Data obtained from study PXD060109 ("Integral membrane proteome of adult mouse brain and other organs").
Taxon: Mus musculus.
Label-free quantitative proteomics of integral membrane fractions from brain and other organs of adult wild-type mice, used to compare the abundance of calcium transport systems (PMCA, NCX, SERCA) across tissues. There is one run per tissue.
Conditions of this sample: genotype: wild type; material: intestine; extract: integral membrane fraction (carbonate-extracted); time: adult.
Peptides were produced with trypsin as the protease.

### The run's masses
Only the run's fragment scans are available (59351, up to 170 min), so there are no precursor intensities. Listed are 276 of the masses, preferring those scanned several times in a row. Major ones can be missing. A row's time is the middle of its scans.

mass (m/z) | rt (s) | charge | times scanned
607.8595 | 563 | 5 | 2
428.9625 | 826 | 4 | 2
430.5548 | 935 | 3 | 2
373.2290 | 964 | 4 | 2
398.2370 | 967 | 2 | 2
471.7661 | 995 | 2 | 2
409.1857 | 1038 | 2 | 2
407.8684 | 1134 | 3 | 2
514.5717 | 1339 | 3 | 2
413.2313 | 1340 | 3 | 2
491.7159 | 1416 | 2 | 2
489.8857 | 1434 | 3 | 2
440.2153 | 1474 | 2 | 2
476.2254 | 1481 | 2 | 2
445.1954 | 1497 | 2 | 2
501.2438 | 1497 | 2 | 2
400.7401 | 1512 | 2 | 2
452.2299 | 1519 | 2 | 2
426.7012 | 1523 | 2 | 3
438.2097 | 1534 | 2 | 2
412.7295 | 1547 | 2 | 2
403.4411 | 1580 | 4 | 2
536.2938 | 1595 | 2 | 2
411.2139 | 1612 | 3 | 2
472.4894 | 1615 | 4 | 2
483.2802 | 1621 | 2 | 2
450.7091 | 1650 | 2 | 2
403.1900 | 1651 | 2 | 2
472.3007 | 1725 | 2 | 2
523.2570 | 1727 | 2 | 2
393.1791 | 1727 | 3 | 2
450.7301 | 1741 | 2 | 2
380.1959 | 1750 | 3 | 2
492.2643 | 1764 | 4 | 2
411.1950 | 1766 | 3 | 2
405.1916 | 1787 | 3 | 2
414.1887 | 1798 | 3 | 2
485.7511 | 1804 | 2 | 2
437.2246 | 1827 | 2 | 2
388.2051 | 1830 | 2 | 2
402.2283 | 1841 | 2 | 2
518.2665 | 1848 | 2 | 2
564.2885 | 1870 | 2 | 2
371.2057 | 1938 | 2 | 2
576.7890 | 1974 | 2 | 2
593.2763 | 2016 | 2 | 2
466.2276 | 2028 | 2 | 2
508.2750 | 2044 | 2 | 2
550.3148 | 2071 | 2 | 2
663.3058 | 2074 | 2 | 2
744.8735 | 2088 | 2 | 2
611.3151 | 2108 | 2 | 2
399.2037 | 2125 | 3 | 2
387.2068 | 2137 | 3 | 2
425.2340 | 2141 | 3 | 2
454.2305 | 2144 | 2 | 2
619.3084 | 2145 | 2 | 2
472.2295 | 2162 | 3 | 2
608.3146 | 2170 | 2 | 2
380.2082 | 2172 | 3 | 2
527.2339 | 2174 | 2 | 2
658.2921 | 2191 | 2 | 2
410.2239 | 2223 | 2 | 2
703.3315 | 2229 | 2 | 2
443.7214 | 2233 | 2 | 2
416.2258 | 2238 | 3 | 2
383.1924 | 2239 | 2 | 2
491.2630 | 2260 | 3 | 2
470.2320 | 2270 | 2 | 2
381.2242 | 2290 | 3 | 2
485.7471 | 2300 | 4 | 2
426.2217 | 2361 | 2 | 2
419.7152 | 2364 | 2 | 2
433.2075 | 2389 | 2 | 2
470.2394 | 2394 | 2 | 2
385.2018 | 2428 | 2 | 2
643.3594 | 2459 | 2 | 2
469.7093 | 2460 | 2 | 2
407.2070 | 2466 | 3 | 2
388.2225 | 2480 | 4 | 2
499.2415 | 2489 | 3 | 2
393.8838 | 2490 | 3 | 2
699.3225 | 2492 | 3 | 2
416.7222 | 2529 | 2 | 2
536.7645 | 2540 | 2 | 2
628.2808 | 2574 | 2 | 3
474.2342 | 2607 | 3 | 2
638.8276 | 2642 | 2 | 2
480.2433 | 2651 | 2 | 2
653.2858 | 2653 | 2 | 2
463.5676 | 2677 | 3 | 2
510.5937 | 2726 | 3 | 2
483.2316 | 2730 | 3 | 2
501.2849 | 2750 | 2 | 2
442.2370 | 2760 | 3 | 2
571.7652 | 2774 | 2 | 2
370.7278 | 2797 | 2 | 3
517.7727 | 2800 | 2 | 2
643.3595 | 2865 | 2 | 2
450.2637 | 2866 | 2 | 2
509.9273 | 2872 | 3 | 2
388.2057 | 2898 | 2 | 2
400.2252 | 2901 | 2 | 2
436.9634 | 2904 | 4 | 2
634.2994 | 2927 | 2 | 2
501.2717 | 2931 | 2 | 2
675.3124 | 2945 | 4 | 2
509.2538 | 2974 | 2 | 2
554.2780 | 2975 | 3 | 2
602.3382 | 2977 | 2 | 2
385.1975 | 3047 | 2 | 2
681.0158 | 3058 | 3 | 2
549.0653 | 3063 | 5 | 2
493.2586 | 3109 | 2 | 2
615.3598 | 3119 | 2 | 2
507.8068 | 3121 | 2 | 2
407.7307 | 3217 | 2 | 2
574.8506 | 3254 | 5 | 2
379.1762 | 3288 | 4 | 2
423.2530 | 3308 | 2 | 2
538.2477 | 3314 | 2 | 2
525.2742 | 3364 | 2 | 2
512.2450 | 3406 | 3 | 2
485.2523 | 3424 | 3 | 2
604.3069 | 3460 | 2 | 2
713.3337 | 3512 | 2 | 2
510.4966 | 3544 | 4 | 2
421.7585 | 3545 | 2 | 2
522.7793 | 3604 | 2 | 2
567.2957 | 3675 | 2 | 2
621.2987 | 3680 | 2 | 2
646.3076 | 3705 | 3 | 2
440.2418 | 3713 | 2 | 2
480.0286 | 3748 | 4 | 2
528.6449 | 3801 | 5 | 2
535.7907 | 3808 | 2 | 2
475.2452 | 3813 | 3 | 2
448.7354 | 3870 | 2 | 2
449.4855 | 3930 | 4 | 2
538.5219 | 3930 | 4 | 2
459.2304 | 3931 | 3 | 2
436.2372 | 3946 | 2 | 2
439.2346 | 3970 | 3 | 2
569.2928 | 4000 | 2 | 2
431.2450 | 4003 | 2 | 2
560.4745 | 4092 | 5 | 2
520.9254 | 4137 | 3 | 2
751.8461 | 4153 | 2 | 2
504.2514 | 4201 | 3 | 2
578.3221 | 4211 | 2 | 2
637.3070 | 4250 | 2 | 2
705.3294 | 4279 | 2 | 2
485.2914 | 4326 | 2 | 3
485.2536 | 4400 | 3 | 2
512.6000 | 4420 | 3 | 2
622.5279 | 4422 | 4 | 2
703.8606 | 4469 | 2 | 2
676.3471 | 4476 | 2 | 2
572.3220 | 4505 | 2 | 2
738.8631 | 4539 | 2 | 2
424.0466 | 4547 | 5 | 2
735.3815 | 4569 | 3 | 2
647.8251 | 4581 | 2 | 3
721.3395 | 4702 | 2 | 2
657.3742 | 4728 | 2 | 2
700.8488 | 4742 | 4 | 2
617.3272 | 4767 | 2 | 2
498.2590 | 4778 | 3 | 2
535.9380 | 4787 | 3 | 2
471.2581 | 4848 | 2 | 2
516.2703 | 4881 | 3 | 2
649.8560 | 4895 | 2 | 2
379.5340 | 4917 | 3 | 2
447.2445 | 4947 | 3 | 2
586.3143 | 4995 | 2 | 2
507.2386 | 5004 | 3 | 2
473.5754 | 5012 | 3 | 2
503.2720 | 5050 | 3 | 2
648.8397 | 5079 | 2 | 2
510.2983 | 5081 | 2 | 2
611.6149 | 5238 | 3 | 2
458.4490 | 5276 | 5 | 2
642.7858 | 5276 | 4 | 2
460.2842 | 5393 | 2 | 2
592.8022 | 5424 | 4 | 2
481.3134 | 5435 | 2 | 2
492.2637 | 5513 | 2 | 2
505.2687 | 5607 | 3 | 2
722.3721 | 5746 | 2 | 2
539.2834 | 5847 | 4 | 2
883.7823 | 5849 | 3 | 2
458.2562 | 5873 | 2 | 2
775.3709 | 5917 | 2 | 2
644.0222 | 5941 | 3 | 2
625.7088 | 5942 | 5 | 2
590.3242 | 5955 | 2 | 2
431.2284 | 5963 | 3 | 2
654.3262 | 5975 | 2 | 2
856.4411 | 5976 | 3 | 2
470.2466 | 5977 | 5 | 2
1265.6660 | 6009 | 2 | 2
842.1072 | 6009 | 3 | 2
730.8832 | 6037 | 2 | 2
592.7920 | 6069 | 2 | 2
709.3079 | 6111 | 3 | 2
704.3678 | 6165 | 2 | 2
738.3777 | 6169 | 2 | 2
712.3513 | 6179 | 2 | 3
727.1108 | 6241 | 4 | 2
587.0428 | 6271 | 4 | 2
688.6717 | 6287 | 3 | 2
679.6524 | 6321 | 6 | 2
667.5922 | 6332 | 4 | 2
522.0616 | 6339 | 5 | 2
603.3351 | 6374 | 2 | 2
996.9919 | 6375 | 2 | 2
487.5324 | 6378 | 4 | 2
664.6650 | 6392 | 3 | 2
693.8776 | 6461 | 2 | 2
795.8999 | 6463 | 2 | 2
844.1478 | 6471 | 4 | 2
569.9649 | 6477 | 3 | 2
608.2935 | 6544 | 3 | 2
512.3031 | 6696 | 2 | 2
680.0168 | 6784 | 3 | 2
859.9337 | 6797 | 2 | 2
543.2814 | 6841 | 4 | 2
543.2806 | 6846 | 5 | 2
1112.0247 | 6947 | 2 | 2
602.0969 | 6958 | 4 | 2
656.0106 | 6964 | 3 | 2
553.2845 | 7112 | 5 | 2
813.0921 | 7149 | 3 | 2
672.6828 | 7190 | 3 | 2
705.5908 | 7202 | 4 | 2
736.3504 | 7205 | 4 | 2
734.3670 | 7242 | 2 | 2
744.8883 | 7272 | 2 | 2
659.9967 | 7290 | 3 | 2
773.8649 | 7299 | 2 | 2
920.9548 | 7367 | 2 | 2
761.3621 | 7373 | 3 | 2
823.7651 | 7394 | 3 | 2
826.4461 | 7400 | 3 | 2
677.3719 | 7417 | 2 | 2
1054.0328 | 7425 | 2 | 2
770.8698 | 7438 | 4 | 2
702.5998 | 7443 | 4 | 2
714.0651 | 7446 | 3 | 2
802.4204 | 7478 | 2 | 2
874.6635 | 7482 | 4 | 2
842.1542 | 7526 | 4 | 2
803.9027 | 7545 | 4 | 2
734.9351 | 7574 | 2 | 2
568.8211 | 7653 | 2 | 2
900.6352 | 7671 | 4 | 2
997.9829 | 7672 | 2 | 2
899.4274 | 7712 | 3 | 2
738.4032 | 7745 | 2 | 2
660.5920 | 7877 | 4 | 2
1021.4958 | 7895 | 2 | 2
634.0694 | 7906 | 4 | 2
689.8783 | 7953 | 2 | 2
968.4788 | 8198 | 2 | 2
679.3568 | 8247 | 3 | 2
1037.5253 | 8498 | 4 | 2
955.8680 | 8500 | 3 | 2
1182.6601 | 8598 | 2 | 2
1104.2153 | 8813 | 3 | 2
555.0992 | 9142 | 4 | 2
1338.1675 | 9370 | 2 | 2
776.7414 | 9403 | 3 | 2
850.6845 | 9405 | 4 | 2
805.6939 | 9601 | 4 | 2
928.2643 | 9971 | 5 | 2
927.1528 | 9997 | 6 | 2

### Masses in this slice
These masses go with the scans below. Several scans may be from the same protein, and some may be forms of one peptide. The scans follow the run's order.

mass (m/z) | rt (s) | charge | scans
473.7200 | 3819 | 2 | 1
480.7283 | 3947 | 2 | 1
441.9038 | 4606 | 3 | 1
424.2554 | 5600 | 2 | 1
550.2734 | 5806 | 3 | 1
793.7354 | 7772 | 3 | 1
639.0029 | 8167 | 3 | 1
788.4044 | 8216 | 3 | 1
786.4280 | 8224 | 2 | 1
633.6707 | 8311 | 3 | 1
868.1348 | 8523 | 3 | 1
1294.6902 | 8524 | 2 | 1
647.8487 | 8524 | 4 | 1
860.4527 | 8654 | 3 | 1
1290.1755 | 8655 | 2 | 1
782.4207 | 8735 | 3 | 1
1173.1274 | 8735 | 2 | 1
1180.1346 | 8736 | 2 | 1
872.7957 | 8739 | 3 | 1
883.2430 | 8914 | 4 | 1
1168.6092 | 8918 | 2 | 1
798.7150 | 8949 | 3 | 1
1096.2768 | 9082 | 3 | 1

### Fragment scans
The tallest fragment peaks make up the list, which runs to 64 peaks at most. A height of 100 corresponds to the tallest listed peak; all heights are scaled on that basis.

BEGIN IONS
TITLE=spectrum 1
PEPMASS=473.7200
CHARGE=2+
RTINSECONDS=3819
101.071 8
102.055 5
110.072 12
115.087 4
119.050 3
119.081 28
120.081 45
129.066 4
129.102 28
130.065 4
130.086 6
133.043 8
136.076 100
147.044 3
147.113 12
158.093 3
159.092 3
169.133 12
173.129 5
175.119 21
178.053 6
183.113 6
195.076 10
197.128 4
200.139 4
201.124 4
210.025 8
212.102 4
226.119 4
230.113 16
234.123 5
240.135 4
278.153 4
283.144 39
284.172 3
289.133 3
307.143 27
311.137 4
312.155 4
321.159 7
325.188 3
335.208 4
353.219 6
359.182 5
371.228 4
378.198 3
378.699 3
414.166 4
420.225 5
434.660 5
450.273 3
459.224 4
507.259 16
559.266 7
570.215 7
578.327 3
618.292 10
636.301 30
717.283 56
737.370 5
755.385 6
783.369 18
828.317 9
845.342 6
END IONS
Marked peaks: y1 +K 147.113 | y2 +C[Carbamidomethyl] 307.143 | y3 +L 420.225 | y4 +S 507.259 | y5 +E 636.301 | y6 +F 783.369 | b2 +YF 311.137 | y1-H2O 129.102 | y1-NH3 130.086 | y2-H2O 289.133 | y5-H2O 618.292 | a2 283.144 | SL-CO internal 173.129 | SL-H2O internal 183.113 | SL internal 201.124 | Imm-E 102.055 | Imm-F 120.081 | Imm-C(cam) 133.043 | Imm-Y 136.076
Best match: YFESLC[Carbamidomethyl]K
Match probability: 99%
Close rivals: none in contention
Protein: UDP-glucuronosyltransferase (Ugt2b34, Q8K154)

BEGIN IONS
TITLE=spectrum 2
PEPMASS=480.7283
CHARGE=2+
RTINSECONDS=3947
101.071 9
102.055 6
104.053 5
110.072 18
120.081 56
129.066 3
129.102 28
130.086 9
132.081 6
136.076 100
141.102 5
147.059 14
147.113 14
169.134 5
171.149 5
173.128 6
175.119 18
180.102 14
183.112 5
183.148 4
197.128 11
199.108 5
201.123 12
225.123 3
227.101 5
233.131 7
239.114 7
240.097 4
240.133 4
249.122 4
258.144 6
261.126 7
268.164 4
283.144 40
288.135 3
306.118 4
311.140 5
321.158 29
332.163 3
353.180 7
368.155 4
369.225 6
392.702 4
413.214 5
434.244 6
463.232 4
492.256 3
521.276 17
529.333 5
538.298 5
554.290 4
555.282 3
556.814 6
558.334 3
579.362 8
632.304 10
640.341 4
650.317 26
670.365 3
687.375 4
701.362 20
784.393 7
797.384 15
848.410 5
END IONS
Against scan 1, this peptide measures about 14.02 Da heavier. Recurring here: scan 1's b2 and y1. Shifted by that mass: scan 1's y2 to 321.158, y3 to 434.244, y4 to 521.276, y5 to 650.317, y6 to 797.384.
Marked peaks: y1 +K 147.113 | y2 +C[Propionamide] 321.158 | y3 +L 434.244 | y4 +S 521.276 | y5 +E 650.317 | y6 +F 797.384 | b2 +YF 311.140 | y1-H2O 129.102 | y1-NH3 130.086 | y5-H2O 632.304 | a2 283.144 | SL-CO internal 173.128 | SL-H2O internal 183.112 | SL internal 201.123 | LC[Propionamide] internal 288.135 | Imm-E 102.055 | Imm-F 120.081 | Imm-Y 136.076
Best match: YFESLC[Propionamide]K
Match probability: 90%
Close rivals: none in contention
Protein: UDP-glucuronosyltransferase (Ugt2b34, Q8K154)

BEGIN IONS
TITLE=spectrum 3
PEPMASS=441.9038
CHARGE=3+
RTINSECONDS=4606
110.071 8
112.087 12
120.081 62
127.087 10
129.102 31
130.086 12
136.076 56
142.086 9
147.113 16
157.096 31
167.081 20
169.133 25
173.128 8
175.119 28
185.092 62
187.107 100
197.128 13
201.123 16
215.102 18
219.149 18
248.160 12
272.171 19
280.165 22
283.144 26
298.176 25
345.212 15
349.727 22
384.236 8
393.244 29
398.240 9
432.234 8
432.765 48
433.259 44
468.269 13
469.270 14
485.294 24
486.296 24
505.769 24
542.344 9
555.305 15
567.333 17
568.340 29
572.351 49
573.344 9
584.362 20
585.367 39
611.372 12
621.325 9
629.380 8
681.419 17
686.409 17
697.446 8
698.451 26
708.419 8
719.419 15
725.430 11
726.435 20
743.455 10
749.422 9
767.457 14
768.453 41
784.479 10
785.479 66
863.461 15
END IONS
Marked peaks: y1 +K 147.113 | y2 +T 248.160 | y5 +ELM 621.325 | y6 +K 749.422 | y7 +N 863.461 | y7++ 432.234 | y8++ +F 505.769 | y9++ +V 555.305 | b2 +DV 215.102 | y1-H2O 129.102 | y1-NH3 130.086 | a2 187.107 | Imm-F 120.081
Best match: DVVFNKELMTK
Match probability: 99%
Close rivals: none in contention
Protein: UDP-glucuronosyltransferase (Ugt2b34, Q8K154)

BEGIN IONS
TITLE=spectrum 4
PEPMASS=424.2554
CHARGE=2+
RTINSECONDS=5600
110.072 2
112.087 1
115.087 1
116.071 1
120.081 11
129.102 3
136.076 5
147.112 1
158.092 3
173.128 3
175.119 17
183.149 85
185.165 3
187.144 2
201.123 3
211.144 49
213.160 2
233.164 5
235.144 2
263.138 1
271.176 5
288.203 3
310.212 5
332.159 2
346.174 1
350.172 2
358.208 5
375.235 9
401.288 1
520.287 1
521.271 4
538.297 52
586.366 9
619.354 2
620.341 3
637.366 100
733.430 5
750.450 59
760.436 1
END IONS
Marked peaks: y1 +R 175.119 | y2 +L 288.203 | y3 +S 375.235 | y4 +Y 538.297 | y5 +V 637.366 | y6 +L 750.450 | b2 +PL 211.144 | b3 +V 310.212 | y1-NH3 158.092 | y2-NH3 271.176 | y3-NH3 358.208 | y4-H2O 520.287 | y4-NH3 521.271 | y5-H2O 619.354 | y5-NH3 620.341 | y6-NH3 733.430 | a2 183.149 | SL-CO internal 173.128 | LV-CO internal 185.165 | SL internal 201.123 | LV internal 213.160 | VY-CO internal 235.144 | VY internal 263.138 | VYS-H2O internal 332.159 | VYS internal 350.172 | Imm-R-NH3 112.087 | Imm-Y 136.076
Best match: PLVYSLR
Match probability: 99%
Close rivals: none in contention
Protein: UDP-glucuronosyltransferase (Ugt2b34, Q8K154)

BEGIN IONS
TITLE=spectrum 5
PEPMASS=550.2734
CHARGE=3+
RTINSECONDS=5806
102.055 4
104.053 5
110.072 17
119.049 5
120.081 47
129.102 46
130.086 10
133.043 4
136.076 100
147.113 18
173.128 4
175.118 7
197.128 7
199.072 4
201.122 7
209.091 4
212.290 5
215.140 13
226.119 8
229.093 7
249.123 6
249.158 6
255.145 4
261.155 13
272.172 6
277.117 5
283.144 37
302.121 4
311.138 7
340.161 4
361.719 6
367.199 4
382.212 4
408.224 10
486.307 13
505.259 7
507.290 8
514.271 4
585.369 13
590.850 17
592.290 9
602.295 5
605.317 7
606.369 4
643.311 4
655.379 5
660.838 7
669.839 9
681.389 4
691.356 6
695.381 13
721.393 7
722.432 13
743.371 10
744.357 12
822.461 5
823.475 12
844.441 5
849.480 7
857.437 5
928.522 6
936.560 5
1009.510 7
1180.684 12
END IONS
Relative to scan 1, the neutral mass is about 702.37 Da heavier. Shared peaks include that scan's b2 and y1. Moved by the same mass: that scan's y2 to 1009.510 (y8 here).
Marked peaks: y1 +K 147.113 | y2 +N 261.155 | y3 +F 408.224 | y4 +V 507.290 | y6 +DV 721.393 | y7 +K 849.480 | y8 +C[Carbamidomethyl] 1009.510 | y8++ 505.259 | y10++ +SL 605.317 | y11++ +E 669.839 | y12++ +F 743.371 | b2 +YF 311.138 | y1-H2O 129.102 | y1-NH3 130.086 | y11-H2O++ 660.838 | a2 283.144 | SL-CO internal 173.128 | SL internal 201.122 | FE-CO internal 249.123 | FE internal 277.117 | Imm-E 102.055 | Imm-F 120.081 | Imm-C(cam) 133.043 | Imm-Y 136.076
Best match: YFESLC[Carbamidomethyl]KDVVFNK
Match probability: 99%
Close rivals: none in contention
Protein: UDP-glucuronosyltransferase (Ugt2b34, Q8K154)
Probably co-isolated: KNNLPFLTHVTLPR [z=3] - y1 175.118 | y2 272.172 | y5 585.369 | y6 722.432 | y7 823.475 | b8 928.522 | y8 936.560 | y10 1180.684

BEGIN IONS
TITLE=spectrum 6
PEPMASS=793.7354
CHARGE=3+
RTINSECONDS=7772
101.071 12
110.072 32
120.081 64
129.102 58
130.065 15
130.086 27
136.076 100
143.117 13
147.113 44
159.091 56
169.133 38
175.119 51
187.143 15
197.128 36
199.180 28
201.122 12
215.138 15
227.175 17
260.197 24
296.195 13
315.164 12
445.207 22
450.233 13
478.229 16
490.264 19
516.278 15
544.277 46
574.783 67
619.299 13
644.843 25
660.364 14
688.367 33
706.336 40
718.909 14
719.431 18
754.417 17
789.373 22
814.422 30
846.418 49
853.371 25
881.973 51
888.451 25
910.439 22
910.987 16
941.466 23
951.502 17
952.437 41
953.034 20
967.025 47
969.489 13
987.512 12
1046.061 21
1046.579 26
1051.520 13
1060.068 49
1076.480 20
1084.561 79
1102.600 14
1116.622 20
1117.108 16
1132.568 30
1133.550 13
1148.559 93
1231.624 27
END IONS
Marked peaks: y1 +R 175.119 | y4 +LSD 490.264 | y5 +E 619.299 | y6 +S 706.336 | y7 +M[Oxidation] 853.371 | y8 +V 952.437 | y9 +V 1051.520 | y10 +P 1148.559 | y10++ 574.783 | y15++ 846.418 | b5 478.229 | b7 +PL 688.367 | b11 1132.568 | b12 +V 1231.624 | y9-CH4SO 987.512 | y10-CH4SO 1084.561 | y14-NH3++ 789.373 | y15-CH4SO++ 814.422 | a5 450.233 | VPV internal 296.195 | SGGL internal 315.164 | PPSY internal 445.207 | PPSYV internal 544.277 | Imm-Y 136.076
Best match: YSGGLPLPPSYVPVVM[Oxidation]SELSDR
Match probability: 99%
Close rivals: none in contention
Protein: UDP-glucuronosyltransferase (Ugt2b34, Q8K154)

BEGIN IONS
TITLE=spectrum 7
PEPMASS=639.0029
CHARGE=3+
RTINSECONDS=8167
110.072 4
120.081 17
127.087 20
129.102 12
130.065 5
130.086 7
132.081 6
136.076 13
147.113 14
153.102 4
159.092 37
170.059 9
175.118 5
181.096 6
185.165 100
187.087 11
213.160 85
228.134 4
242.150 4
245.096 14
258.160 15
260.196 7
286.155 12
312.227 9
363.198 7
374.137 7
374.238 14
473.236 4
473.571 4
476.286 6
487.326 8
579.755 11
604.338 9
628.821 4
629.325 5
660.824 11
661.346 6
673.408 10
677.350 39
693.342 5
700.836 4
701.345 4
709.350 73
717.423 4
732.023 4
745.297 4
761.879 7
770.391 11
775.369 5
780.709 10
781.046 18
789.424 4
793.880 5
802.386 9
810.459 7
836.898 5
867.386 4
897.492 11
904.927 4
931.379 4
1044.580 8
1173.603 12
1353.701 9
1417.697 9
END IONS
Marked peaks: y1 +K 147.113 | y2 +L 260.196 | y3 +N 374.238 | y4 +L 487.326 | y5 +W 673.408 | y6 +H 810.459 | y7 +S 897.492 | y9 +EF 1173.603 | y10++ +M[Oxidation] 660.824 | y11 +P 1417.697 | y11++ 709.350 | y12++ +W 802.386 | b2 +VL 213.160 | b3 +V 312.227 | y1-H2O 129.102 | y1-NH3 130.086 | y10-CH4SO++ 628.821 | y11-CH4SO 1353.701 | y11-CH4SO++ 677.350 | y11-NH3++ 700.836 | y12-CH4SO++ 770.391 | y12-NH3++ 793.880 | a2 185.165 | LN internal 228.134 | PM[Oxidation] internal 245.096 | VW-CO internal 258.160 | VW internal 286.155 | PM[Oxidation]E internal 374.137 | PM[Oxidation]EFSH internal 745.297 | Imm-H 110.072 | Imm-F 120.081 | Imm-W 159.092 | y10-CH4SO++ M+1 629.325
Best match: VLVWPM[Oxidation]EFSHWLNLK
Match probability: 99%
Close rivals: none in contention
Protein: UDP-glucuronosyltransferase (Ugt2b34, Q8K154)

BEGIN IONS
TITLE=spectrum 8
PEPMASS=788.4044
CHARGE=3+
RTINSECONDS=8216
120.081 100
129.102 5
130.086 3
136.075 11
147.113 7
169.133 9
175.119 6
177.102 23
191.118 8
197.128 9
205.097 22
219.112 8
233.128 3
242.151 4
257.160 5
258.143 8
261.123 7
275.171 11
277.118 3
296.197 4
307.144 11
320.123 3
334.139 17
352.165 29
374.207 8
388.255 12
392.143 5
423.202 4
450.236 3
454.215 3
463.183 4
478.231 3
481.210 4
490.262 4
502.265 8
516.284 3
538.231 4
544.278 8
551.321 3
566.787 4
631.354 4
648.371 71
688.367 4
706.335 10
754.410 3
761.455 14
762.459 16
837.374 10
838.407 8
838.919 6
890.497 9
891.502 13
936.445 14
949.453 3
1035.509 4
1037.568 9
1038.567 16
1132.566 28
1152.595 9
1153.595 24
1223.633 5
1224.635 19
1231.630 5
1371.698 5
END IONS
Compared with scan 6, the neutral mass is about 15.99 Da lighter. The peaks in common include that scan's b5, b7, b11, b12, y1, y4 and y6. Moved by the same mass, divided by the ion's charge: that scan's y7 to 837.374, y8 to 936.445, y9 to 1035.509, y10++ to 566.787.
Marked peaks: y1 +R 175.119 | y4 +LSD 490.262 | y6 +SE 706.335 | y7 +M 837.374 | y8 +V 936.445 | y9 +V 1035.509 | y10++ +P 566.787 | b5 478.231 | b7 +PL 688.367 | b11 1132.566 | b12 +V 1231.630 | a5 450.236 | Imm-Y 136.075
Best match: YSGGLPLPPSYVPVVMSELSDR
Match probability: 90%
Close rivals: none in contention
Protein: UDP-glucuronosyltransferase (Ugt2b34, Q8K154)
Probably co-isolated: GFFADFEIPYLQK [z=2] - y1 147.113 | b2 205.097 | y2 275.171 | b3 352.165 | y3 388.255 | b4 423.202 | b5 538.231 | y4 551.321 | y5 648.371 | y6 761.455 | y7 890.497 | y8 1037.568 | y9 1152.595 | y10 1223.633

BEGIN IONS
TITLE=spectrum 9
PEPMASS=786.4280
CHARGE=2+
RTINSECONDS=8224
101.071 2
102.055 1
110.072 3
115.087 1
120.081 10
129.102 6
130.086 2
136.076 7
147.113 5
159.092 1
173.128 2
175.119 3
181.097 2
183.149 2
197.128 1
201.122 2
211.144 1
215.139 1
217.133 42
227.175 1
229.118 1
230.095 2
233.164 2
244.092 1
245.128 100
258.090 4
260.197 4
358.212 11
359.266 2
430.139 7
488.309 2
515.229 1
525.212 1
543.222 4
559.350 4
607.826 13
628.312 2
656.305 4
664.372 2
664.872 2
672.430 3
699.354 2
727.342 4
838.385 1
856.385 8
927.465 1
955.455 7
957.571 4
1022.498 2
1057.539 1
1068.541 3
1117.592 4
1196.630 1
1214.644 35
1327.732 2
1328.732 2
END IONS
Marked peaks: y1 +K 147.113 | y2 +L 260.197 | y3 +V 359.266 | y4 +E 488.309 | y5 +A 559.350 | y6 +L 672.430 | y9 +GDL 957.571 | y10 +C[Carbamidomethyl] 1117.592 | y11 +P 1214.644 | y11++ 607.826 | y12 +I 1327.732 | y12++ 664.372 | b2 +PF 245.128 | b3 +I 358.212 | y1-H2O 129.102 | y1-NH3 130.086 | y11-H2O 1196.630 | a2 217.133 | IP-CO internal 183.149 | DL-CO internal 201.122 | IP internal 211.144 | LL internal 227.175 | DL internal 229.118 | PC[Carbamidomethyl]-CO internal 230.095 | PC[Carbamidomethyl] internal 258.090 | PC[Carbamidomethyl]GD internal 430.139 | PC[Carbamidomethyl]GDL internal 543.222 | PC[Carbamidomethyl]GDLL internal 656.305 | Imm-E 102.055 | Imm-F 120.081 | y12++ M+1 664.872 | y12 M+1 1328.732
Best match: PFIPC[Carbamidomethyl]GDLLAEVLK
Match probability: 99%
Close rivals: none in contention
Protein: UDP-glucuronosyltransferase (Ugt2b34, Q8K154)

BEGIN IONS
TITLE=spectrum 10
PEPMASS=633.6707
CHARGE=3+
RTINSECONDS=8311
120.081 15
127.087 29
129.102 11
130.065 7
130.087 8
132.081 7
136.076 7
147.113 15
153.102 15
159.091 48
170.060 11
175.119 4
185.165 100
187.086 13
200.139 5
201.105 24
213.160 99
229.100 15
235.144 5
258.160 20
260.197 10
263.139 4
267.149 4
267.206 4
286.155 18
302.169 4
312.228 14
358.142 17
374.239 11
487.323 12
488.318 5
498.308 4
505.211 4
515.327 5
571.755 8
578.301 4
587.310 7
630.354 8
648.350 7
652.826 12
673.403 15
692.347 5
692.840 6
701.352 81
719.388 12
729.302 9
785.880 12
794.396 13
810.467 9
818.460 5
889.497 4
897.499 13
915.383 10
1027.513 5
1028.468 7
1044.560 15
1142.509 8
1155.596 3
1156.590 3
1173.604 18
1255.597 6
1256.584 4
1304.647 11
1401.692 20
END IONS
Compared with scan 7, the neutral mass is about 16.00 Da lighter. The peaks in common include scan 7's y1, y2, y3, y4, y5, y6, y7 and y9. Shifted by that mass, divided by the ion's charge: that scan's y10++ to 652.826, y11 to 1401.692, y11++ to 701.352, y12++ to 794.396.
Marked peaks: y1 +K 147.113 | y2 +L 260.197 | y3 +N 374.239 | y4 +L 487.323 | y5 +W 673.403 | y6 +H 810.467 | y7 +S 897.499 | y8 +F 1044.560 | y9 +E 1173.604 | y9++ 587.310 | y10 +M 1304.647 | y10++ 652.826 | y11 +P 1401.692 | y11++ 701.352 | y12++ +W 794.396 | b2 +VL 213.160 | b3 +V 312.228 | b4 +W 498.308 | y1-H2O 129.102 | y1-NH3 130.087 | y9-H2O 1155.596 | y9-H2O++ 578.301 | y11-H2O++ 692.347 | y11-NH3++ 692.840 | y12-NH3++ 785.880 | a2 185.165 | PM-CO internal 201.105 | PM internal 229.100 | VW-CO internal 258.160 | VW internal 286.155 | PME internal 358.142 | PMEF internal 505.211 | PMEFSH internal 729.302 | Imm-F 120.081 | Imm-W 159.091 | y9-H2O M+1 1156.590
Best match: VLVWPMEFSHWLNLK
Match probability: 99%
Close rivals: none in contention
Protein: UDP-glucuronosyltransferase (Ugt2b34, Q8K154)
Probably co-isolated: YGQC[Carbamidomethyl]WVFAAVAC[Carbamidomethyl]TVLR [z=3] - y1 175.119 | y4 488.318 | y5 648.350 | y6 719.388 | y7 818.460 | y8 889.497

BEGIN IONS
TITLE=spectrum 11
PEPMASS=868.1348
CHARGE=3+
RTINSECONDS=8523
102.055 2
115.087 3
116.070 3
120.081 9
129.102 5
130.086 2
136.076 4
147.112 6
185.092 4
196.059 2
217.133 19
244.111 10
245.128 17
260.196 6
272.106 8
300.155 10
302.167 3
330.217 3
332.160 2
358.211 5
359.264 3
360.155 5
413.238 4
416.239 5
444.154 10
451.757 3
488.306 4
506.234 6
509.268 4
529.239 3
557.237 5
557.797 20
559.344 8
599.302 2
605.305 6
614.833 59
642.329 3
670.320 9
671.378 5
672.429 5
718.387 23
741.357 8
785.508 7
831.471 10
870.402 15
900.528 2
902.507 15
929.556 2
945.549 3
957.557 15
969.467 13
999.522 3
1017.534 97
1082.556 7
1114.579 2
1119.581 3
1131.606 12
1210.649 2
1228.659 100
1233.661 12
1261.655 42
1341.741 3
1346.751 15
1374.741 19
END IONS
Relative to scan 9, this peptide measures about 1030.54 Da heavier. Shared peaks include that scan's y1, y2, y3, y4, y5, y6 and y9.
Marked peaks: y1 +K 147.112 | y2 +L 260.196 | y3 +V 359.264 | y4 +E 488.306 | y5 +A 559.344 | y6 +L 672.429 | y7 +L 785.508 | y9 +GD 957.557 | y10 +C[Propionamide] 1131.606 | y11 +P 1228.659 | y11++ 614.833 | y12 +I 1341.741 | y12++ 671.378 | b4 506.234 | b5 +V 605.305 | b6 +I 718.387 | b7 +L 831.471 | b7++ 416.239 | b8 +A 902.507 | b8++ 451.757 | b9 +D 1017.534 | b9++ 509.268 | b10 +P 1114.579 | b10++ 557.797 | b11 +F 1261.655 | b12 +I 1374.741 | y1-H2O 129.102 | y1-NH3 130.086 | y11-H2O 1210.649 | b9-H2O 999.522 | a11 1233.661 | a12 1346.751 | PF-CO internal 217.133 | PC[Propionamide]-CO internal 244.111 | PF internal 245.128 | PC[Propionamide] internal 272.106 | LAD internal 300.155 | PFI internal 358.211 | DPF internal 360.155 | ILAD internal 413.238 | PC[Propionamide]GD internal 444.154 | PC[Propionamide]GDL internal 557.237 | PC[Propionamide]GDLL internal 670.320 | Imm-E 102.055 | Imm-F 120.081
Best match: SRFDVILADPFIPC[Propionamide]GDLLAEVLK
Match probability: 90%
Close rivals: none in contention
Protein: UDP-glucuronosyltransferase (Ugt2b34, Q8K154)

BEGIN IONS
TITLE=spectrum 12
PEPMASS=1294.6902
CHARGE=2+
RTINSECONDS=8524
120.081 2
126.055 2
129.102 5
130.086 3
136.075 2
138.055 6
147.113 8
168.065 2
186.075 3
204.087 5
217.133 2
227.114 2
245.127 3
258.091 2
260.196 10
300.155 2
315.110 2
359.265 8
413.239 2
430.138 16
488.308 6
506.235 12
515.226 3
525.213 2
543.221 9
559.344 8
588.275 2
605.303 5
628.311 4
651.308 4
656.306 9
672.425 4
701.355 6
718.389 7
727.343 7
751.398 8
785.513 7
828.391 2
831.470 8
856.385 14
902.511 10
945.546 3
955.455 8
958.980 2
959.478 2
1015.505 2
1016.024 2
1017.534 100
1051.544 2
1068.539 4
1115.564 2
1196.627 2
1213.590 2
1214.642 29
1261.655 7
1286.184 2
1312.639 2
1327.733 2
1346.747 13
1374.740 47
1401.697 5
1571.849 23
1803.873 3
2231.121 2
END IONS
Compared with scan 11, the neutral mass is about 14.02 Da lighter. Shared peaks include scan 11's b12, y1, y2, y3, y4, y5, y6 and y7. Shifted by that mass: that scan's y11 to 1214.642, y12 to 1327.733.
Marked peaks: y1 +K 147.113 | y2 +L 260.196 | y3 +V 359.265 | y4 +E 488.308 | y5 +A 559.344 | y6 +L 672.425 | y7 +L 785.513 | y11 1214.642 | y12 +I 1327.733 | y14 +PF 1571.849 | b4 506.235 | b5 +V 605.303 | b6 +I 718.389 | b7 +L 831.470 | b8 +A 902.511 | b9 +D 1017.534 | b11 +PF 1261.655 | b12 +I 1374.740 | b16 1803.873 | b17++ +L 958.980 | b20++ +LAE 1115.564 | y1-H2O 129.102 | y1-NH3 130.086 | y11-H2O 1196.627 | b2-NH3 227.114 | b5-NH3 588.275 | b6-NH3 701.355 | a12 1346.747 | parent-NH3++ 1286.184 | PF-CO internal 217.133 | PF internal 245.127 | PC[Carbamidomethyl] internal 258.091 | LAD internal 300.155 | PC[Carbamidomethyl]G internal 315.110 | ILAD internal 413.239 | PC[Carbamidomethyl]GD internal 430.138 | PC[Carbamidomethyl]GDL internal 543.221 | PC[Carbamidomethyl]GDLL internal 656.306 | Imm-F 120.081 | b17++ M+1 959.478
Best match: SRFDVILADPFIPC[Carbamidomethyl]GDLLAEVLK
Match probability: 99%
Close rivals: none in contention
Protein: UDP-glucuronosyltransferase (Ugt2b34, Q8K154)

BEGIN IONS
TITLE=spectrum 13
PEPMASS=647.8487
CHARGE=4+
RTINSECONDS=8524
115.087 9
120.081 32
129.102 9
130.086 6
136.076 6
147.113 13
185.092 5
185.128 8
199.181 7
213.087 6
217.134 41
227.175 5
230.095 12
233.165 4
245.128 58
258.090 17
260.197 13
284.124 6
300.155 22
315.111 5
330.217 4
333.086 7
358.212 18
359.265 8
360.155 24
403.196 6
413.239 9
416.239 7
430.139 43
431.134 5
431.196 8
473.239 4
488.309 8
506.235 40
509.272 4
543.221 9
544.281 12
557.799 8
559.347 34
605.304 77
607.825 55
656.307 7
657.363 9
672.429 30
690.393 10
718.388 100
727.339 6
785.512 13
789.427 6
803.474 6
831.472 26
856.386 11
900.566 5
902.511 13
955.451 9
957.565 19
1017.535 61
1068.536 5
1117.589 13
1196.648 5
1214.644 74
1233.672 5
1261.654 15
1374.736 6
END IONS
Same neutral mass as scan 12, at another charge and at about the same time. Recurring here: that scan's y1, y2, y3, y4, y5, y6, y7 and y11.
Marked peaks: y1 +K 147.113 | y2 +L 260.197 | y3 +V 359.265 | y4 +E 488.309 | y5 +A 559.347 | y6 +L 672.429 | y7 +L 785.512 | y9 +GD 957.565 | y10 +C[Carbamidomethyl] 1117.589 | y11 +P 1214.644 | y11++ 607.825 | b4 506.235 | b5 +V 605.304 | b6 +I 718.388 | b7 +L 831.472 | b7++ 416.239 | b8 +A 902.511 | b9 +D 1017.535 | b9++ 509.272 | b10++ +P 557.799 | b11 +F 1261.654 | b12 +I 1374.736 | y1-H2O 129.102 | y1-NH3 130.086 | a6 690.393 | a7 803.474 | DP-CO internal 185.092 | LA internal 185.128 | IL-CO internal 199.181 | DP internal 213.087 | PF-CO internal 217.134 | IL internal 227.175 | PC[Carbamidomethyl]-CO internal 230.095 | PF internal 245.128 | PC[Carbamidomethyl] internal 258.090 | ADP internal 284.124 | LAD internal 300.155 | PC[Carbamidomethyl]G internal 315.111 | C[Carbamidomethyl]GD internal 333.086 | PFI internal 358.212 | DPF internal 360.155 | ILAD internal 413.239 | PC[Carbamidomethyl]GD internal 430.139 | DPFI internal 473.239 | PC[Carbamidomethyl]GDL internal 543.221 | PC[Carbamidomethyl]GDLL internal 656.307 | Imm-F 120.081
Best match: SRFDVILADPFIPC[Carbamidomethyl]GDLLAEVLK
Match probability: 99%
Close rivals: none in contention
Protein: UDP-glucuronosyltransferase (Ugt2b34, Q8K154)

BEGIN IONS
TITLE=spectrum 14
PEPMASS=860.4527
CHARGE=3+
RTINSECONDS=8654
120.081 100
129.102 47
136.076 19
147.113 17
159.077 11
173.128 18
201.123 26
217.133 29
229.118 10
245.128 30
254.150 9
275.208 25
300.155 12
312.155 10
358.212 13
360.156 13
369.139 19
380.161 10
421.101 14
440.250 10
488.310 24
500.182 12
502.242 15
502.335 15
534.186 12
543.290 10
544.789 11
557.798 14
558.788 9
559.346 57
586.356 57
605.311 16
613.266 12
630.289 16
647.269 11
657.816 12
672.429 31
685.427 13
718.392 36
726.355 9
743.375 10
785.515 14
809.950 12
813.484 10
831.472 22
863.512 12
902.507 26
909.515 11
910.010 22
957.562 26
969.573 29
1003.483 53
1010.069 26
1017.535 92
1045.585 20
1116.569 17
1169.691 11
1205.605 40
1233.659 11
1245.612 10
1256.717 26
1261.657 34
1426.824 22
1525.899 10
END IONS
Against scan 13, this peptide measures about 9.03 Da lighter. Shared peaks include that scan's b10++, b11, y1, y4, y5, y6, y7 and y9. Moved by the same mass: scan 13's y11 to 1205.605.
Marked peaks: y1 +K 147.113 | y4 +EVL 488.310 | y5 +A 559.346 | y6 +L 672.429 | y7 +L 785.515 | y9 +GD 957.562 | y11 +PC[Trioxidation] 1205.605 | b5 605.311 | b6 +I 718.392 | b7 +L 831.472 | b8 +A 902.507 | b9 +D 1017.535 | b10++ +P 557.798 | b11 +F 1261.657 | y1-H2O 129.102 | a11 1233.659 | LAD internal 300.155 | PFI internal 358.212 | DPF internal 360.156 | PC[Trioxidation]GD internal 421.101 | PC[Trioxidation]GDL internal 534.186 | PC[Trioxidation]GDLL internal 647.269 | Imm-F 120.081
Best match: SRFDVILADPFIPC[Trioxidation]GDLLAEVLK
Match probability: 90%
Close rivals: none in contention
Protein: UDP-glucuronosyltransferase (Ugt2b34, Q8K154)

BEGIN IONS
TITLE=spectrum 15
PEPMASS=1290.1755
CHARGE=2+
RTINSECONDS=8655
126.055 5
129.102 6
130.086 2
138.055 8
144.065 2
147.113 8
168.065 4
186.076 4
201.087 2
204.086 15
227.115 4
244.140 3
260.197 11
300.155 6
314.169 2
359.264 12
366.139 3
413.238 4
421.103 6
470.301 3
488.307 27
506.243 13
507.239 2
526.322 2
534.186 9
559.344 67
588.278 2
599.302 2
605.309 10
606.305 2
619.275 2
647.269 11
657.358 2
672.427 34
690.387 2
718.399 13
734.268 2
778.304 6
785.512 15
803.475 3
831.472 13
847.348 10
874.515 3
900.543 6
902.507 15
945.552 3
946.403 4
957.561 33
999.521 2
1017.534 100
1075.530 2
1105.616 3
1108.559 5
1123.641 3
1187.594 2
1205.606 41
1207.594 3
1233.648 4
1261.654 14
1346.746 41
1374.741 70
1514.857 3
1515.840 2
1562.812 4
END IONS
The same neutral mass as scan 14, in a different charge state and at about the same time. Recurring here: that scan's b11, y1, y4, y5, y6, y7, y9 and y11.
Marked peaks: y1 +K 147.113 | y2 +L 260.197 | y3 +V 359.264 | y4 +E 488.307 | y5 +A 559.344 | y6 +L 672.427 | y7 +L 785.512 | y8 +D 900.543 | y9 +G 957.561 | y10 +C[Trioxidation] 1108.559 | y11 +P 1205.606 | y14 +PFI 1562.812 | b2 +SR 244.140 | b5 +FDV 605.309 | b7 +IL 831.472 | b8 +A 902.507 | b9 +D 1017.534 | b11 +PF 1261.654 | b12 +I 1374.741 | y1-H2O 129.102 | y1-NH3 130.086 | y4-H2O 470.301 | y11-H2O 1187.594 | b2-NH3 227.115 | b5-NH3 588.278 | b9-H2O 999.521 | a7 803.475 | a8 874.515 | a12 1346.746 | AE internal 201.087 | LAD internal 300.155 | LAE internal 314.169 | ILAD internal 413.238 | PC[Trioxidation]GD internal 421.103 | PC[Trioxidation]GDL internal 534.186 | PC[Trioxidation]GDLL internal 647.269
Best match: SRFDVILADPFIPC[Trioxidation]GDLLAEVLK
Match probability: 90%
Close rivals: none in contention
Protein: UDP-glucuronosyltransferase (Ugt2b34, Q8K154)

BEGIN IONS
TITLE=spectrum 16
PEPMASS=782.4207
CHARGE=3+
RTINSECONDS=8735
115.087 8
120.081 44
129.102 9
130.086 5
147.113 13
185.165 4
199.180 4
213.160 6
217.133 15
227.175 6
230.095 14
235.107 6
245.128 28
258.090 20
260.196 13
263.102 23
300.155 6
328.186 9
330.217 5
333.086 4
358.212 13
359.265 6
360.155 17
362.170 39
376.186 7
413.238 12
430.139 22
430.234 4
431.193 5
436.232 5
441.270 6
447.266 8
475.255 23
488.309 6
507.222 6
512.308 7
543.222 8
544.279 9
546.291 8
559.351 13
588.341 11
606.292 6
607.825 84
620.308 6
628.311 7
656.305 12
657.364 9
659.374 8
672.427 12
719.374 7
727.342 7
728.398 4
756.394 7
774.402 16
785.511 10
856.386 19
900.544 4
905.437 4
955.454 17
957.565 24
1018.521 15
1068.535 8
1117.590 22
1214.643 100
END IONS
Relative to scan 13, this peptide measures about 243.13 Da lighter. The peaks in common include that scan's y3, y4, y6, y7, y9, y10, y11 and y11++. Shifted by that mass: scan 13's b4 to 263.102 (b2 here), b5 to 362.170 (b3 here), b6 to 475.255 (b4 here), b7 to 588.341 (b5 here), b8 to 659.374 (b6 here).
Marked peaks: y1 +K 147.113 | y2 +L 260.196 | y3 +V 359.265 | y4 +E 488.309 | y6 +LA 672.427 | y7 +L 785.511 | y8 +D 900.544 | y9 +G 957.565 | y10 +C[Carbamidomethyl] 1117.590 | y11 +P 1214.643 | y11++ 607.825 | b2 +FD 263.102 | b3 +V 362.170 | b4 +I 475.255 | b5 +L 588.341 | b6 +A 659.374 | b7 +D 774.402 | b9 +PF 1018.521 | y1-H2O 129.102 | y1-NH3 130.086 | b7-H2O 756.394 | a2 235.107 | VI-CO internal 185.165 | IL-CO internal 199.180 | VI internal 213.160 | PF-CO internal 217.133 | IL internal 227.175 | PC[Carbamidomethyl]-CO internal 230.095 | PF internal 245.128 | PC[Carbamidomethyl] internal 258.090 | LAD internal 300.155 | DVI internal 328.186 | C[Carbamidomethyl]GD internal 333.086 | PFI internal 358.212 | DPF internal 360.155 | ILAD internal 413.238 | PC[Carbamidomethyl]GD internal 430.139 | ADPF internal 431.193 | DVIL internal 441.270 | PC[Carbamidomethyl]GDL internal 543.222 | PC[Carbamidomethyl]GDLL internal 656.305 | Imm-F 120.081
Best match: FDVILADPFIPC[Carbamidomethyl]GDLLAEVLK
Match probability: 99%
Close rivals: none in contention
Protein: UDP-glucuronosyltransferase (Ugt2b34, Q8K154)

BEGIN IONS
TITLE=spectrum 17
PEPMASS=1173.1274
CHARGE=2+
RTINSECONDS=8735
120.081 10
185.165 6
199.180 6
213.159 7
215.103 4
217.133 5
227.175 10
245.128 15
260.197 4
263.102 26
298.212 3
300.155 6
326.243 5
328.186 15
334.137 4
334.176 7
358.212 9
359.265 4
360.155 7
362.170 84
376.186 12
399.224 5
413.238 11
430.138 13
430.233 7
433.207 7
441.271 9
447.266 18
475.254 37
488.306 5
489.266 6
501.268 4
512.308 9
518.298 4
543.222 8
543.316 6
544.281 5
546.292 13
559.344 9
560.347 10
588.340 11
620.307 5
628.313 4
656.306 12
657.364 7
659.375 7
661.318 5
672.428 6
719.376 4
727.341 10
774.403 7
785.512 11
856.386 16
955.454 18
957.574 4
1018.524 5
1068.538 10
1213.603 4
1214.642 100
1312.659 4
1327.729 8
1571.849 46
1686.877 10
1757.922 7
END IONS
Same neutral mass as scan 16, in a different charge state and at about the same time. Shared peaks include that scan's b7, b9, y2, y3, y4, y6, y7 and y11.
Marked peaks: y2 +LK 260.197 | y3 +V 359.265 | y4 +E 488.306 | y5 +A 559.344 | y6 +L 672.428 | y7 +L 785.512 | y11 1214.642 | y12 +I 1327.729 | y14 +PF 1571.849 | y15 +D 1686.877 | y16 +A 1757.922 | b2 +FD 263.102 | b3 +V 362.170 | b4 +I 475.254 | b5 +L 588.340 | b6 +A 659.375 | b7 +D 774.403 | b9 +PF 1018.524 | a3 334.176 | a5 560.347 | VI-CO internal 185.165 | IL-CO internal 199.180 | VI internal 213.159 | DV internal 215.103 | PF-CO internal 217.133 | IL internal 227.175 | PF internal 245.128 | ILA internal 298.212 | LAD internal 300.155 | VIL internal 326.243 | DVI internal 328.186 | PFI internal 358.212 | DPF internal 360.155 | GDLL internal 399.224 | ILAD internal 413.238 | PC[Carbamidomethyl]GD internal 430.138 | DVIL internal 441.271 | PC[Carbamidomethyl]GDL internal 543.222 | PC[Carbamidomethyl]GDLL internal 656.306 | Imm-F 120.081
Best match: FDVILADPFIPC[Carbamidomethyl]GDLLAEVLK
Match probability: 99%
Close rivals: none in contention
Protein: UDP-glucuronosyltransferase (Ugt2b34, Q8K154)

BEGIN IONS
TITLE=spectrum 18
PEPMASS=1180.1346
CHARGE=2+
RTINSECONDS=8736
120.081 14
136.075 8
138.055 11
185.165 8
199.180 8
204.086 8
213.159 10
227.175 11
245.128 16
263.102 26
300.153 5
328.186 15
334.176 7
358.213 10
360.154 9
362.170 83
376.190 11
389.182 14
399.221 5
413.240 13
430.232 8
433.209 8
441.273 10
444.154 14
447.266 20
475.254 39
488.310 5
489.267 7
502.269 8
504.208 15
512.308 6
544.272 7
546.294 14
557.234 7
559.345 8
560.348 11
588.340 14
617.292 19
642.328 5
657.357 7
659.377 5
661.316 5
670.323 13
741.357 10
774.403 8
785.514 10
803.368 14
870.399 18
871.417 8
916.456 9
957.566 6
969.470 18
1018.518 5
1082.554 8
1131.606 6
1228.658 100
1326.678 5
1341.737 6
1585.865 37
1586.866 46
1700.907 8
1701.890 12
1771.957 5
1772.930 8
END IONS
Against scan 16, the neutral mass is about 14.01 Da heavier. Recurring here: that scan's b4, b5, b6, b7, b9, y4, y7 and y9.
Marked peaks: y4 488.310 | y5 +A 559.345 | y7 +LL 785.514 | y9 +GD 957.566 | y12 +IPC[Propionamide] 1341.737 | y14 +PF 1585.865 | y15 +D 1700.907 | b2 +FD 263.102 | b3 +V 362.170 | b4 +I 475.254 | b5 +L 588.340 | b6 +A 659.377 | b7 +D 774.403 | b9 +PF 1018.518 | b10 +I 1131.606 | b11 +P 1228.658 | a3 334.176 | a5 560.348 | VI-CO internal 185.165 | IL-CO internal 199.180 | VI internal 213.159 | IL internal 227.175 | PF internal 245.128 | LAD internal 300.153 | DVI internal 328.186 | PFI internal 358.213 | DPF internal 360.154 | GDLL internal 399.221 | ILAD internal 413.240 | DVIL internal 441.273 | PC[Propionamide]GD internal 444.154 | PC[Propionamide]GDL internal 557.234 | PC[Propionamide]GDLL internal 670.323 | Imm-F 120.081 | y14 M+1 1586.866
Best match: FDVILADPFIPC[Propionamide]GDLLAEVLK
Match probability: 75%
Close rivals: none in contention
Protein: UDP-glucuronosyltransferase (Ugt2b34, Q8K154), if the peptide is right

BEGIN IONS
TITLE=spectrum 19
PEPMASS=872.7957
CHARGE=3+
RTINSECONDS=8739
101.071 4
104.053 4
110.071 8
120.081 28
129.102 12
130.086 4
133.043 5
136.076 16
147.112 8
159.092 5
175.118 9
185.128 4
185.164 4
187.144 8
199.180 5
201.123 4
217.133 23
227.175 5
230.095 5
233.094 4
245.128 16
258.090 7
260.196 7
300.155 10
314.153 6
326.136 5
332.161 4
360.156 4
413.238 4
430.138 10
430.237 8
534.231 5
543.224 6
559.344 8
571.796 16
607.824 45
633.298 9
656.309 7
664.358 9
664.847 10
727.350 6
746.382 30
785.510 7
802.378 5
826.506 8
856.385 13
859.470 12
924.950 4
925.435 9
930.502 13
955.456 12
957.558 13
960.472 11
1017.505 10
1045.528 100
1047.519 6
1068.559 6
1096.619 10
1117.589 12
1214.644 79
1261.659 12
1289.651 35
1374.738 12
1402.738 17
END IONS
Relative to scan 12, the neutral mass is about 28.00 Da heavier. Shared peaks include that scan's y1, y2, y5, y7 and y11. Shifted by that mass: scan 12's b4 to 534.231, b5 to 633.298, b6 to 746.382, b7 to 859.470, b8 to 930.502.
Marked peaks: y1 +K 147.112 | y2 +L 260.196 | y5 +AEV 559.344 | y7 +LL 785.510 | y9 +GD 957.558 | y10 +C[Carbamidomethyl] 1117.589 | y11 +P 1214.644 | y11++ 607.824 | b4 534.231 | b5 +V 633.298 | b6 +I 746.382 | b7 +L 859.470 | b7++ 430.237 | b8 +A 930.502 | b9 +D 1045.528 | b10++ +P 571.796 | b11 +F 1289.651 | b12 +I 1402.738 | y1-H2O 129.102 | y1-NH3 130.086 | a11 1261.659 | a12 1374.738 | LA internal 185.128 | IL-CO internal 199.180 | PF-CO internal 217.133 | IL internal 227.175 | PC[Carbamidomethyl]-CO internal 230.095 | PF internal 245.128 | PC[Carbamidomethyl] internal 258.090 | LAD internal 300.155 | DPF internal 360.156 | ILAD internal 413.238 | PC[Carbamidomethyl]GD internal 430.138 | PC[Carbamidomethyl]GDL internal 543.224 | PC[Carbamidomethyl]GDLL internal 656.309 | Imm-F 120.081 | Imm-C(cam) 133.043
Best match: S[Formyl]RFDVILADPFIPC[Carbamidomethyl]GDLLAEVLK
Match probability: 65%
Close rivals: [Formyl]-SRFDVILADPFIPC[Carbamidomethyl]GDLLAEVLK, probability 15%
Same sequence; the site is what is uncertain.
Protein: UDP-glucuronosyltransferase (Ugt2b34, Q8K154), if the peptide is right

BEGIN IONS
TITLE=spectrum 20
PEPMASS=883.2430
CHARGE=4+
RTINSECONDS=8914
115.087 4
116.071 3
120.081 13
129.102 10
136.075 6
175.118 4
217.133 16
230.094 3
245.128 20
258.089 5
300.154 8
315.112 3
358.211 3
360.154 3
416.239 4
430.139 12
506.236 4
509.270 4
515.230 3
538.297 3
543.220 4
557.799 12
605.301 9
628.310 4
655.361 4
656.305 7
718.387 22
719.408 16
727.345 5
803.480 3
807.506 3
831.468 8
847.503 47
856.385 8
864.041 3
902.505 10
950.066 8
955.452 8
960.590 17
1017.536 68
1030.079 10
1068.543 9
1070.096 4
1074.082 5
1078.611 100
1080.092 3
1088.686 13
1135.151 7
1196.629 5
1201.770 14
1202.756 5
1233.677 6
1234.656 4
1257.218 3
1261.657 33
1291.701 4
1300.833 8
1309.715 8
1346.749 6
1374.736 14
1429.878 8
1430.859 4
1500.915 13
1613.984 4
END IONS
Relative to scan 12, the neutral mass is about 941.58 Da heavier. Shared peaks include scan 12's b4, b5, b6, b7, b8, b9, b11 and b12. Shifted by that mass: scan 12's y1 to 1088.686 (y9 here), y2 to 1201.770 (y10 here), y3 to 1300.833 (y11 here), y4 to 1429.878 (y12 here), y5 to 1500.915 (y13 here).
Marked peaks: y1 +R 175.118 | y4 +YSL 538.297 | y7 +PLV 847.503 | y8 +I 960.590 | y9 +K 1088.686 | y10 +L 1201.770 | y11 +V 1300.833 | y12 +E 1429.878 | y13 +A 1500.915 | y14 +L 1613.984 | y14++ 807.506 | y15++ +L 864.041 | y17++ +GD 950.066 | y18++ +C[Carbamidomethyl] 1030.079 | y19++ +P 1078.611 | y19+++ 719.408 | y20++ +I 1135.151 | y22++ +PF 1257.218 | b4 506.236 | b5 +V 605.301 | b6 +I 718.387 | b7 +L 831.468 | b7++ 416.239 | b8 +A 902.505 | b9 +D 1017.536 | b9++ 509.270 | b10++ +P 557.799 | b11 +F 1261.657 | b12 +I 1374.736 | y3-NH3 358.211 | y19-NH3++ 1070.096 | a7 803.480 | a12 1346.749 | PF-CO internal 217.133 | PC[Carbamidomethyl]-CO internal 230.094 | PF internal 245.128 | PC[Carbamidomethyl] internal 258.089 | LAD internal 300.154 | PC[Carbamidomethyl]G internal 315.112 | DPF internal 360.154 | PC[Carbamidomethyl]GD internal 430.139 | PC[Carbamidomethyl]GDL internal 543.220 | PC[Carbamidomethyl]GDLL internal 656.305 | Imm-F 120.081 | Imm-Y 136.075
Best match: SRFDVILADPFIPC[Carbamidomethyl]GDLLAEVLKIPLVYSLR
Match probability: 99%
Close rivals: none in contention
Protein: UDP-glucuronosyltransferase (Ugt2b34, Q8K154)

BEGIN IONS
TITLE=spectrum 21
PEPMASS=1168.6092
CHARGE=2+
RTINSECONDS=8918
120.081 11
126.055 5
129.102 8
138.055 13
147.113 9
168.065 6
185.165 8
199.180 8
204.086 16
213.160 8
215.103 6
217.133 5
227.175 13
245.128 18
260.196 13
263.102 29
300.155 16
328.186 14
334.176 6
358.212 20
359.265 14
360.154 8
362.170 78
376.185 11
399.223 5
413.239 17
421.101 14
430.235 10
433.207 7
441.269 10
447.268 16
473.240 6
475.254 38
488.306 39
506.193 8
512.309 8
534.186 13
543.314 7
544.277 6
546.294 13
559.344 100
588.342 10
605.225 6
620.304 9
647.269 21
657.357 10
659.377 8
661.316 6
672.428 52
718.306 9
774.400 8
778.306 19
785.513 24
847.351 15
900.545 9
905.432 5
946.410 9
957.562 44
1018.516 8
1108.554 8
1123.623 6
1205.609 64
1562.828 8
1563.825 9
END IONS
Compared with scan 17, the neutral mass is about 9.04 Da lighter. The peaks in common include that scan's b7, b9, y2, y3, y4, y5, y6 and y7. Shifted by that mass: scan 17's y11 to 1205.609.
Marked peaks: y1 +K 147.113 | y2 +L 260.196 | y3 +V 359.265 | y4 +E 488.306 | y5 +A 559.344 | y6 +L 672.428 | y7 +L 785.513 | y8 +D 900.545 | y9 +G 957.562 | y10 +C[Trioxidation] 1108.554 | y11 +P 1205.609 | b2 +FD 263.102 | b3 +V 362.170 | b4 +I 475.254 | b5 +L 588.342 | b6 +A 659.377 | b7 +D 774.400 | b9 +PF 1018.516 | y1-H2O 129.102 | a3 334.176 | VI-CO internal 185.165 | IL-CO internal 199.180 | VI internal 213.160 | DV internal 215.103 | PF-CO internal 217.133 | IL internal 227.175 | PF internal 245.128 | LAD internal 300.155 | DVI internal 328.186 | PFI internal 358.212 | DPF internal 360.154 | GDLL internal 399.223 | ILAD internal 413.239 | PC[Trioxidation]GD internal 421.101 | DVIL internal 441.269 | DPFI internal 473.240 | PC[Trioxidation]GDL internal 534.186 | PC[Trioxidation]GDLL internal 647.269 | Imm-F 120.081
Best match: FDVILADPFIPC[Trioxidation]GDLLAEVLK
Match probability: 90%
Close rivals: none in contention
Protein: UDP-glucuronosyltransferase (Ugt2b34, Q8K154)

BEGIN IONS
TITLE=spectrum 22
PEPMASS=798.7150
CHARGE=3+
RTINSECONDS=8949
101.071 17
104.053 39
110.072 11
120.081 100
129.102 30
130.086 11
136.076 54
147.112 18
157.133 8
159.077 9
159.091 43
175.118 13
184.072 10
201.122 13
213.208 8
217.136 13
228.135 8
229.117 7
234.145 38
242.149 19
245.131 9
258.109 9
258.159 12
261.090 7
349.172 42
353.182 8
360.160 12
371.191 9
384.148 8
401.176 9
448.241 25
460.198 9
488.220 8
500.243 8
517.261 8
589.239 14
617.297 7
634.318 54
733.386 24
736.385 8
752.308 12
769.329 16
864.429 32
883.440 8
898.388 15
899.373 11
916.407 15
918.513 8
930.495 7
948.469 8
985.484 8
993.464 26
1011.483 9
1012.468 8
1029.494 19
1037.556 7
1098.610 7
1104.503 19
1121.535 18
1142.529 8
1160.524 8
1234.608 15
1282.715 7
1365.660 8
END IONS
Marked peaks: y1 +K 147.112 | y2 +S 234.145 | y3 +D 349.172 | y4 +V 448.241 | y5 +W 634.318 | y6 +V 733.386 | y7 +M 864.429 | y8 +E 993.464 | y9 +Q 1121.535 | y10 +L 1234.608 | y11 +M 1365.660 | b6 769.329 | b7 +F 916.407 | b8 +L 1029.494 | b9 +M 1160.524 | y1-H2O 129.102 | y1-NH3 130.086 | y5-NH3 617.297 | y9-NH3 1104.503 | b5-NH3 589.239 | b6-NH3 752.308 | b7-H2O 898.388 | b7-NH3 899.373 | b8-H2O 1011.483 | b8-NH3 1012.468 | b9-H2O 1142.529 | a1 101.071 | LM-CO internal 217.136 | LQ internal 242.149 | LM internal 245.131 | QE internal 258.109 | EM internal 261.090 | LQE-H2O internal 353.182 | EMV internal 360.160 | LQE internal 371.191 | QEMV internal 488.220 | Imm-M 104.053 | Imm-F 120.081 | Imm-Y 136.076 | Imm-W 159.091
Best match: QSFWGYFLMLQEMVWVDSK
Match probability: 99%
Close rivals: none in contention
Protein: UDP-glucuronosyltransferase (Ugt2b34, Q8K154)

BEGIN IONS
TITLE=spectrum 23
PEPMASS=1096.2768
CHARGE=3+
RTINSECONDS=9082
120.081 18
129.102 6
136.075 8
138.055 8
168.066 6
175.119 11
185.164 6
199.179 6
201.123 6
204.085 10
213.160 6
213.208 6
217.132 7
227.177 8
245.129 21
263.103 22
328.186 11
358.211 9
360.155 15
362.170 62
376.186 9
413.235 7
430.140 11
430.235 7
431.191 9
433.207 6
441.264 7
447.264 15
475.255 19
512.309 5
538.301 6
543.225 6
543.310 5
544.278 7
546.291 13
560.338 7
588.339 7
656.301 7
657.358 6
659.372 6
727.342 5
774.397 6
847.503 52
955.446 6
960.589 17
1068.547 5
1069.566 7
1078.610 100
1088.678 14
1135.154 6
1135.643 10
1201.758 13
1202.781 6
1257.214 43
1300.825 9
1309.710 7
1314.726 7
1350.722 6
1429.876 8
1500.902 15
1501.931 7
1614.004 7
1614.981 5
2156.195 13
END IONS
Compared with scan 20, this peptide measures about 243.13 Da lighter. The peaks in common include that scan's y10, y11, y12, y13, y14, y19++, y20++ and y22++. Moved by the same mass: that scan's b4 to 263.103 (b2 here), b5 to 362.170 (b3 here), b6 to 475.255 (b4 here), b7 to 588.339 (b5 here), b8 to 659.372 (b6 here).
Marked peaks: y1 +R 175.119 | y4 +YSL 538.301 | y7 +PLV 847.503 | y8 +I 960.589 | y9 +K 1088.678 | y10 +L 1201.758 | y11 +V 1300.825 | y12 +E 1429.876 | y13 +A 1500.902 | y14 +L 1614.004 | y19 2156.195 | y19++ 1078.610 | y20++ +I 1135.154 | y22++ +PF 1257.214 | y23++ +D 1314.726 | b2 +FD 263.103 | b3 +V 362.170 | b4 +I 475.255 | b5 +L 588.339 | b6 +A 659.372 | b7 +D 774.397 | y3-NH3 358.211 | VI-CO internal 185.164 | IL-CO internal 199.179 | SL internal 201.123 | VI internal 213.160 | PF-CO internal 217.132 | IL internal 227.177 | PF internal 245.129 | DVI internal 328.186 | DPF internal 360.155 | PC[Carbamidomethyl]GD internal 430.140 | ADPF internal 431.191 | PC[Carbamidomethyl]GDL internal 543.225 | Imm-F 120.081 | Imm-Y 136.075
Best match: FDVILADPFIPC[Carbamidomethyl]GDLLAEVLKIPLVYSLR
Match probability: 99%
Close rivals: none in contention
Protein: UDP-glucuronosyltransferase (Ugt2b34, Q8K154)

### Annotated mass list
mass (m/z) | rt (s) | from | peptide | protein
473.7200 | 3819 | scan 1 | YFESLC[Carbamidomethyl]K | Ugt2b34
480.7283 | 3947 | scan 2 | YFESLC[Propionamide]K | Ugt2b34
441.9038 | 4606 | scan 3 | DVVFNKELMTK | Ugt2b34
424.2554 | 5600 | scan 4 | PLVYSLR | Ugt2b34
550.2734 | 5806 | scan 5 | YFESLC[Carbamidomethyl]KDVVFNK | Ugt2b34
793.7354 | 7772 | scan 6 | YSGGLPLPPSYVPVVM[Oxidation]SELSDR | Ugt2b34
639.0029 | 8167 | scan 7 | VLVWPM[Oxidation]EFSHWLNLK | Ugt2b34
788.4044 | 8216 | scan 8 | YSGGLPLPPSYVPVVMSELSDR | Ugt2b34
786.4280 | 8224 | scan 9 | PFIPC[Carbamidomethyl]GDLLAEVLK | Ugt2b34
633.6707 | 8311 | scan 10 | VLVWPMEFSHWLNLK | Ugt2b34
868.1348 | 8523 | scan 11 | SRFDVILADPFIPC[Propionamide]GDLLAEVLK | Ugt2b34
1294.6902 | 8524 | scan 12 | SRFDVILADPFIPC[Carbamidomethyl]GDLLAEVLK | Ugt2b34
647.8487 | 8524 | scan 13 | SRFDVILADPFIPC[Carbamidomethyl]GDLLAEVLK | Ugt2b34
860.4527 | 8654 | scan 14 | SRFDVILADPFIPC[Trioxidation]GDLLAEVLK | Ugt2b34
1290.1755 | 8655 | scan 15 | SRFDVILADPFIPC[Trioxidation]GDLLAEVLK | Ugt2b34
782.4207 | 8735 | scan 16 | FDVILADPFIPC[Carbamidomethyl]GDLLAEVLK | Ugt2b34
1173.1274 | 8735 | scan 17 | FDVILADPFIPC[Carbamidomethyl]GDLLAEVLK | Ugt2b34
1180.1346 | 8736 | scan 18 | FDVILADPFIPC[Propionamide]GDLLAEVLK (uncertain) | Ugt2b34, if the peptide is right
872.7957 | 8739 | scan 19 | S[Formyl]RFDVILADPFIPC[Carbamidomethyl]GDLLAEVLK (uncertain) | Ugt2b34, if the peptide is right
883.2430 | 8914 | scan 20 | SRFDVILADPFIPC[Carbamidomethyl]GDLLAEVLKIPLVYSLR | Ugt2b34
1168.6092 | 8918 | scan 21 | FDVILADPFIPC[Trioxidation]GDLLAEVLK | Ugt2b34
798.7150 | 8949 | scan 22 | QSFWGYFLMLQEMVWVDSK | Ugt2b34
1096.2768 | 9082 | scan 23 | FDVILADPFIPC[Carbamidomethyl]GDLLAEVLKIPLVYSLR | Ugt2b34

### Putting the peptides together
- Scans 1, 2, 3, 4, 5, 6, 7, 8, 9, 10, 11, 12, 13, 14, 15, 16, 17, 20, 21, 22 and 23: 12 peptides of UDP-glucuronosyltransferase (Ugt2b34, Q8K154). These scans cover residues 28-42, 106-142, 146-176 and 186-207 of its 532 residues. Scans 18 and 19 may belong here too.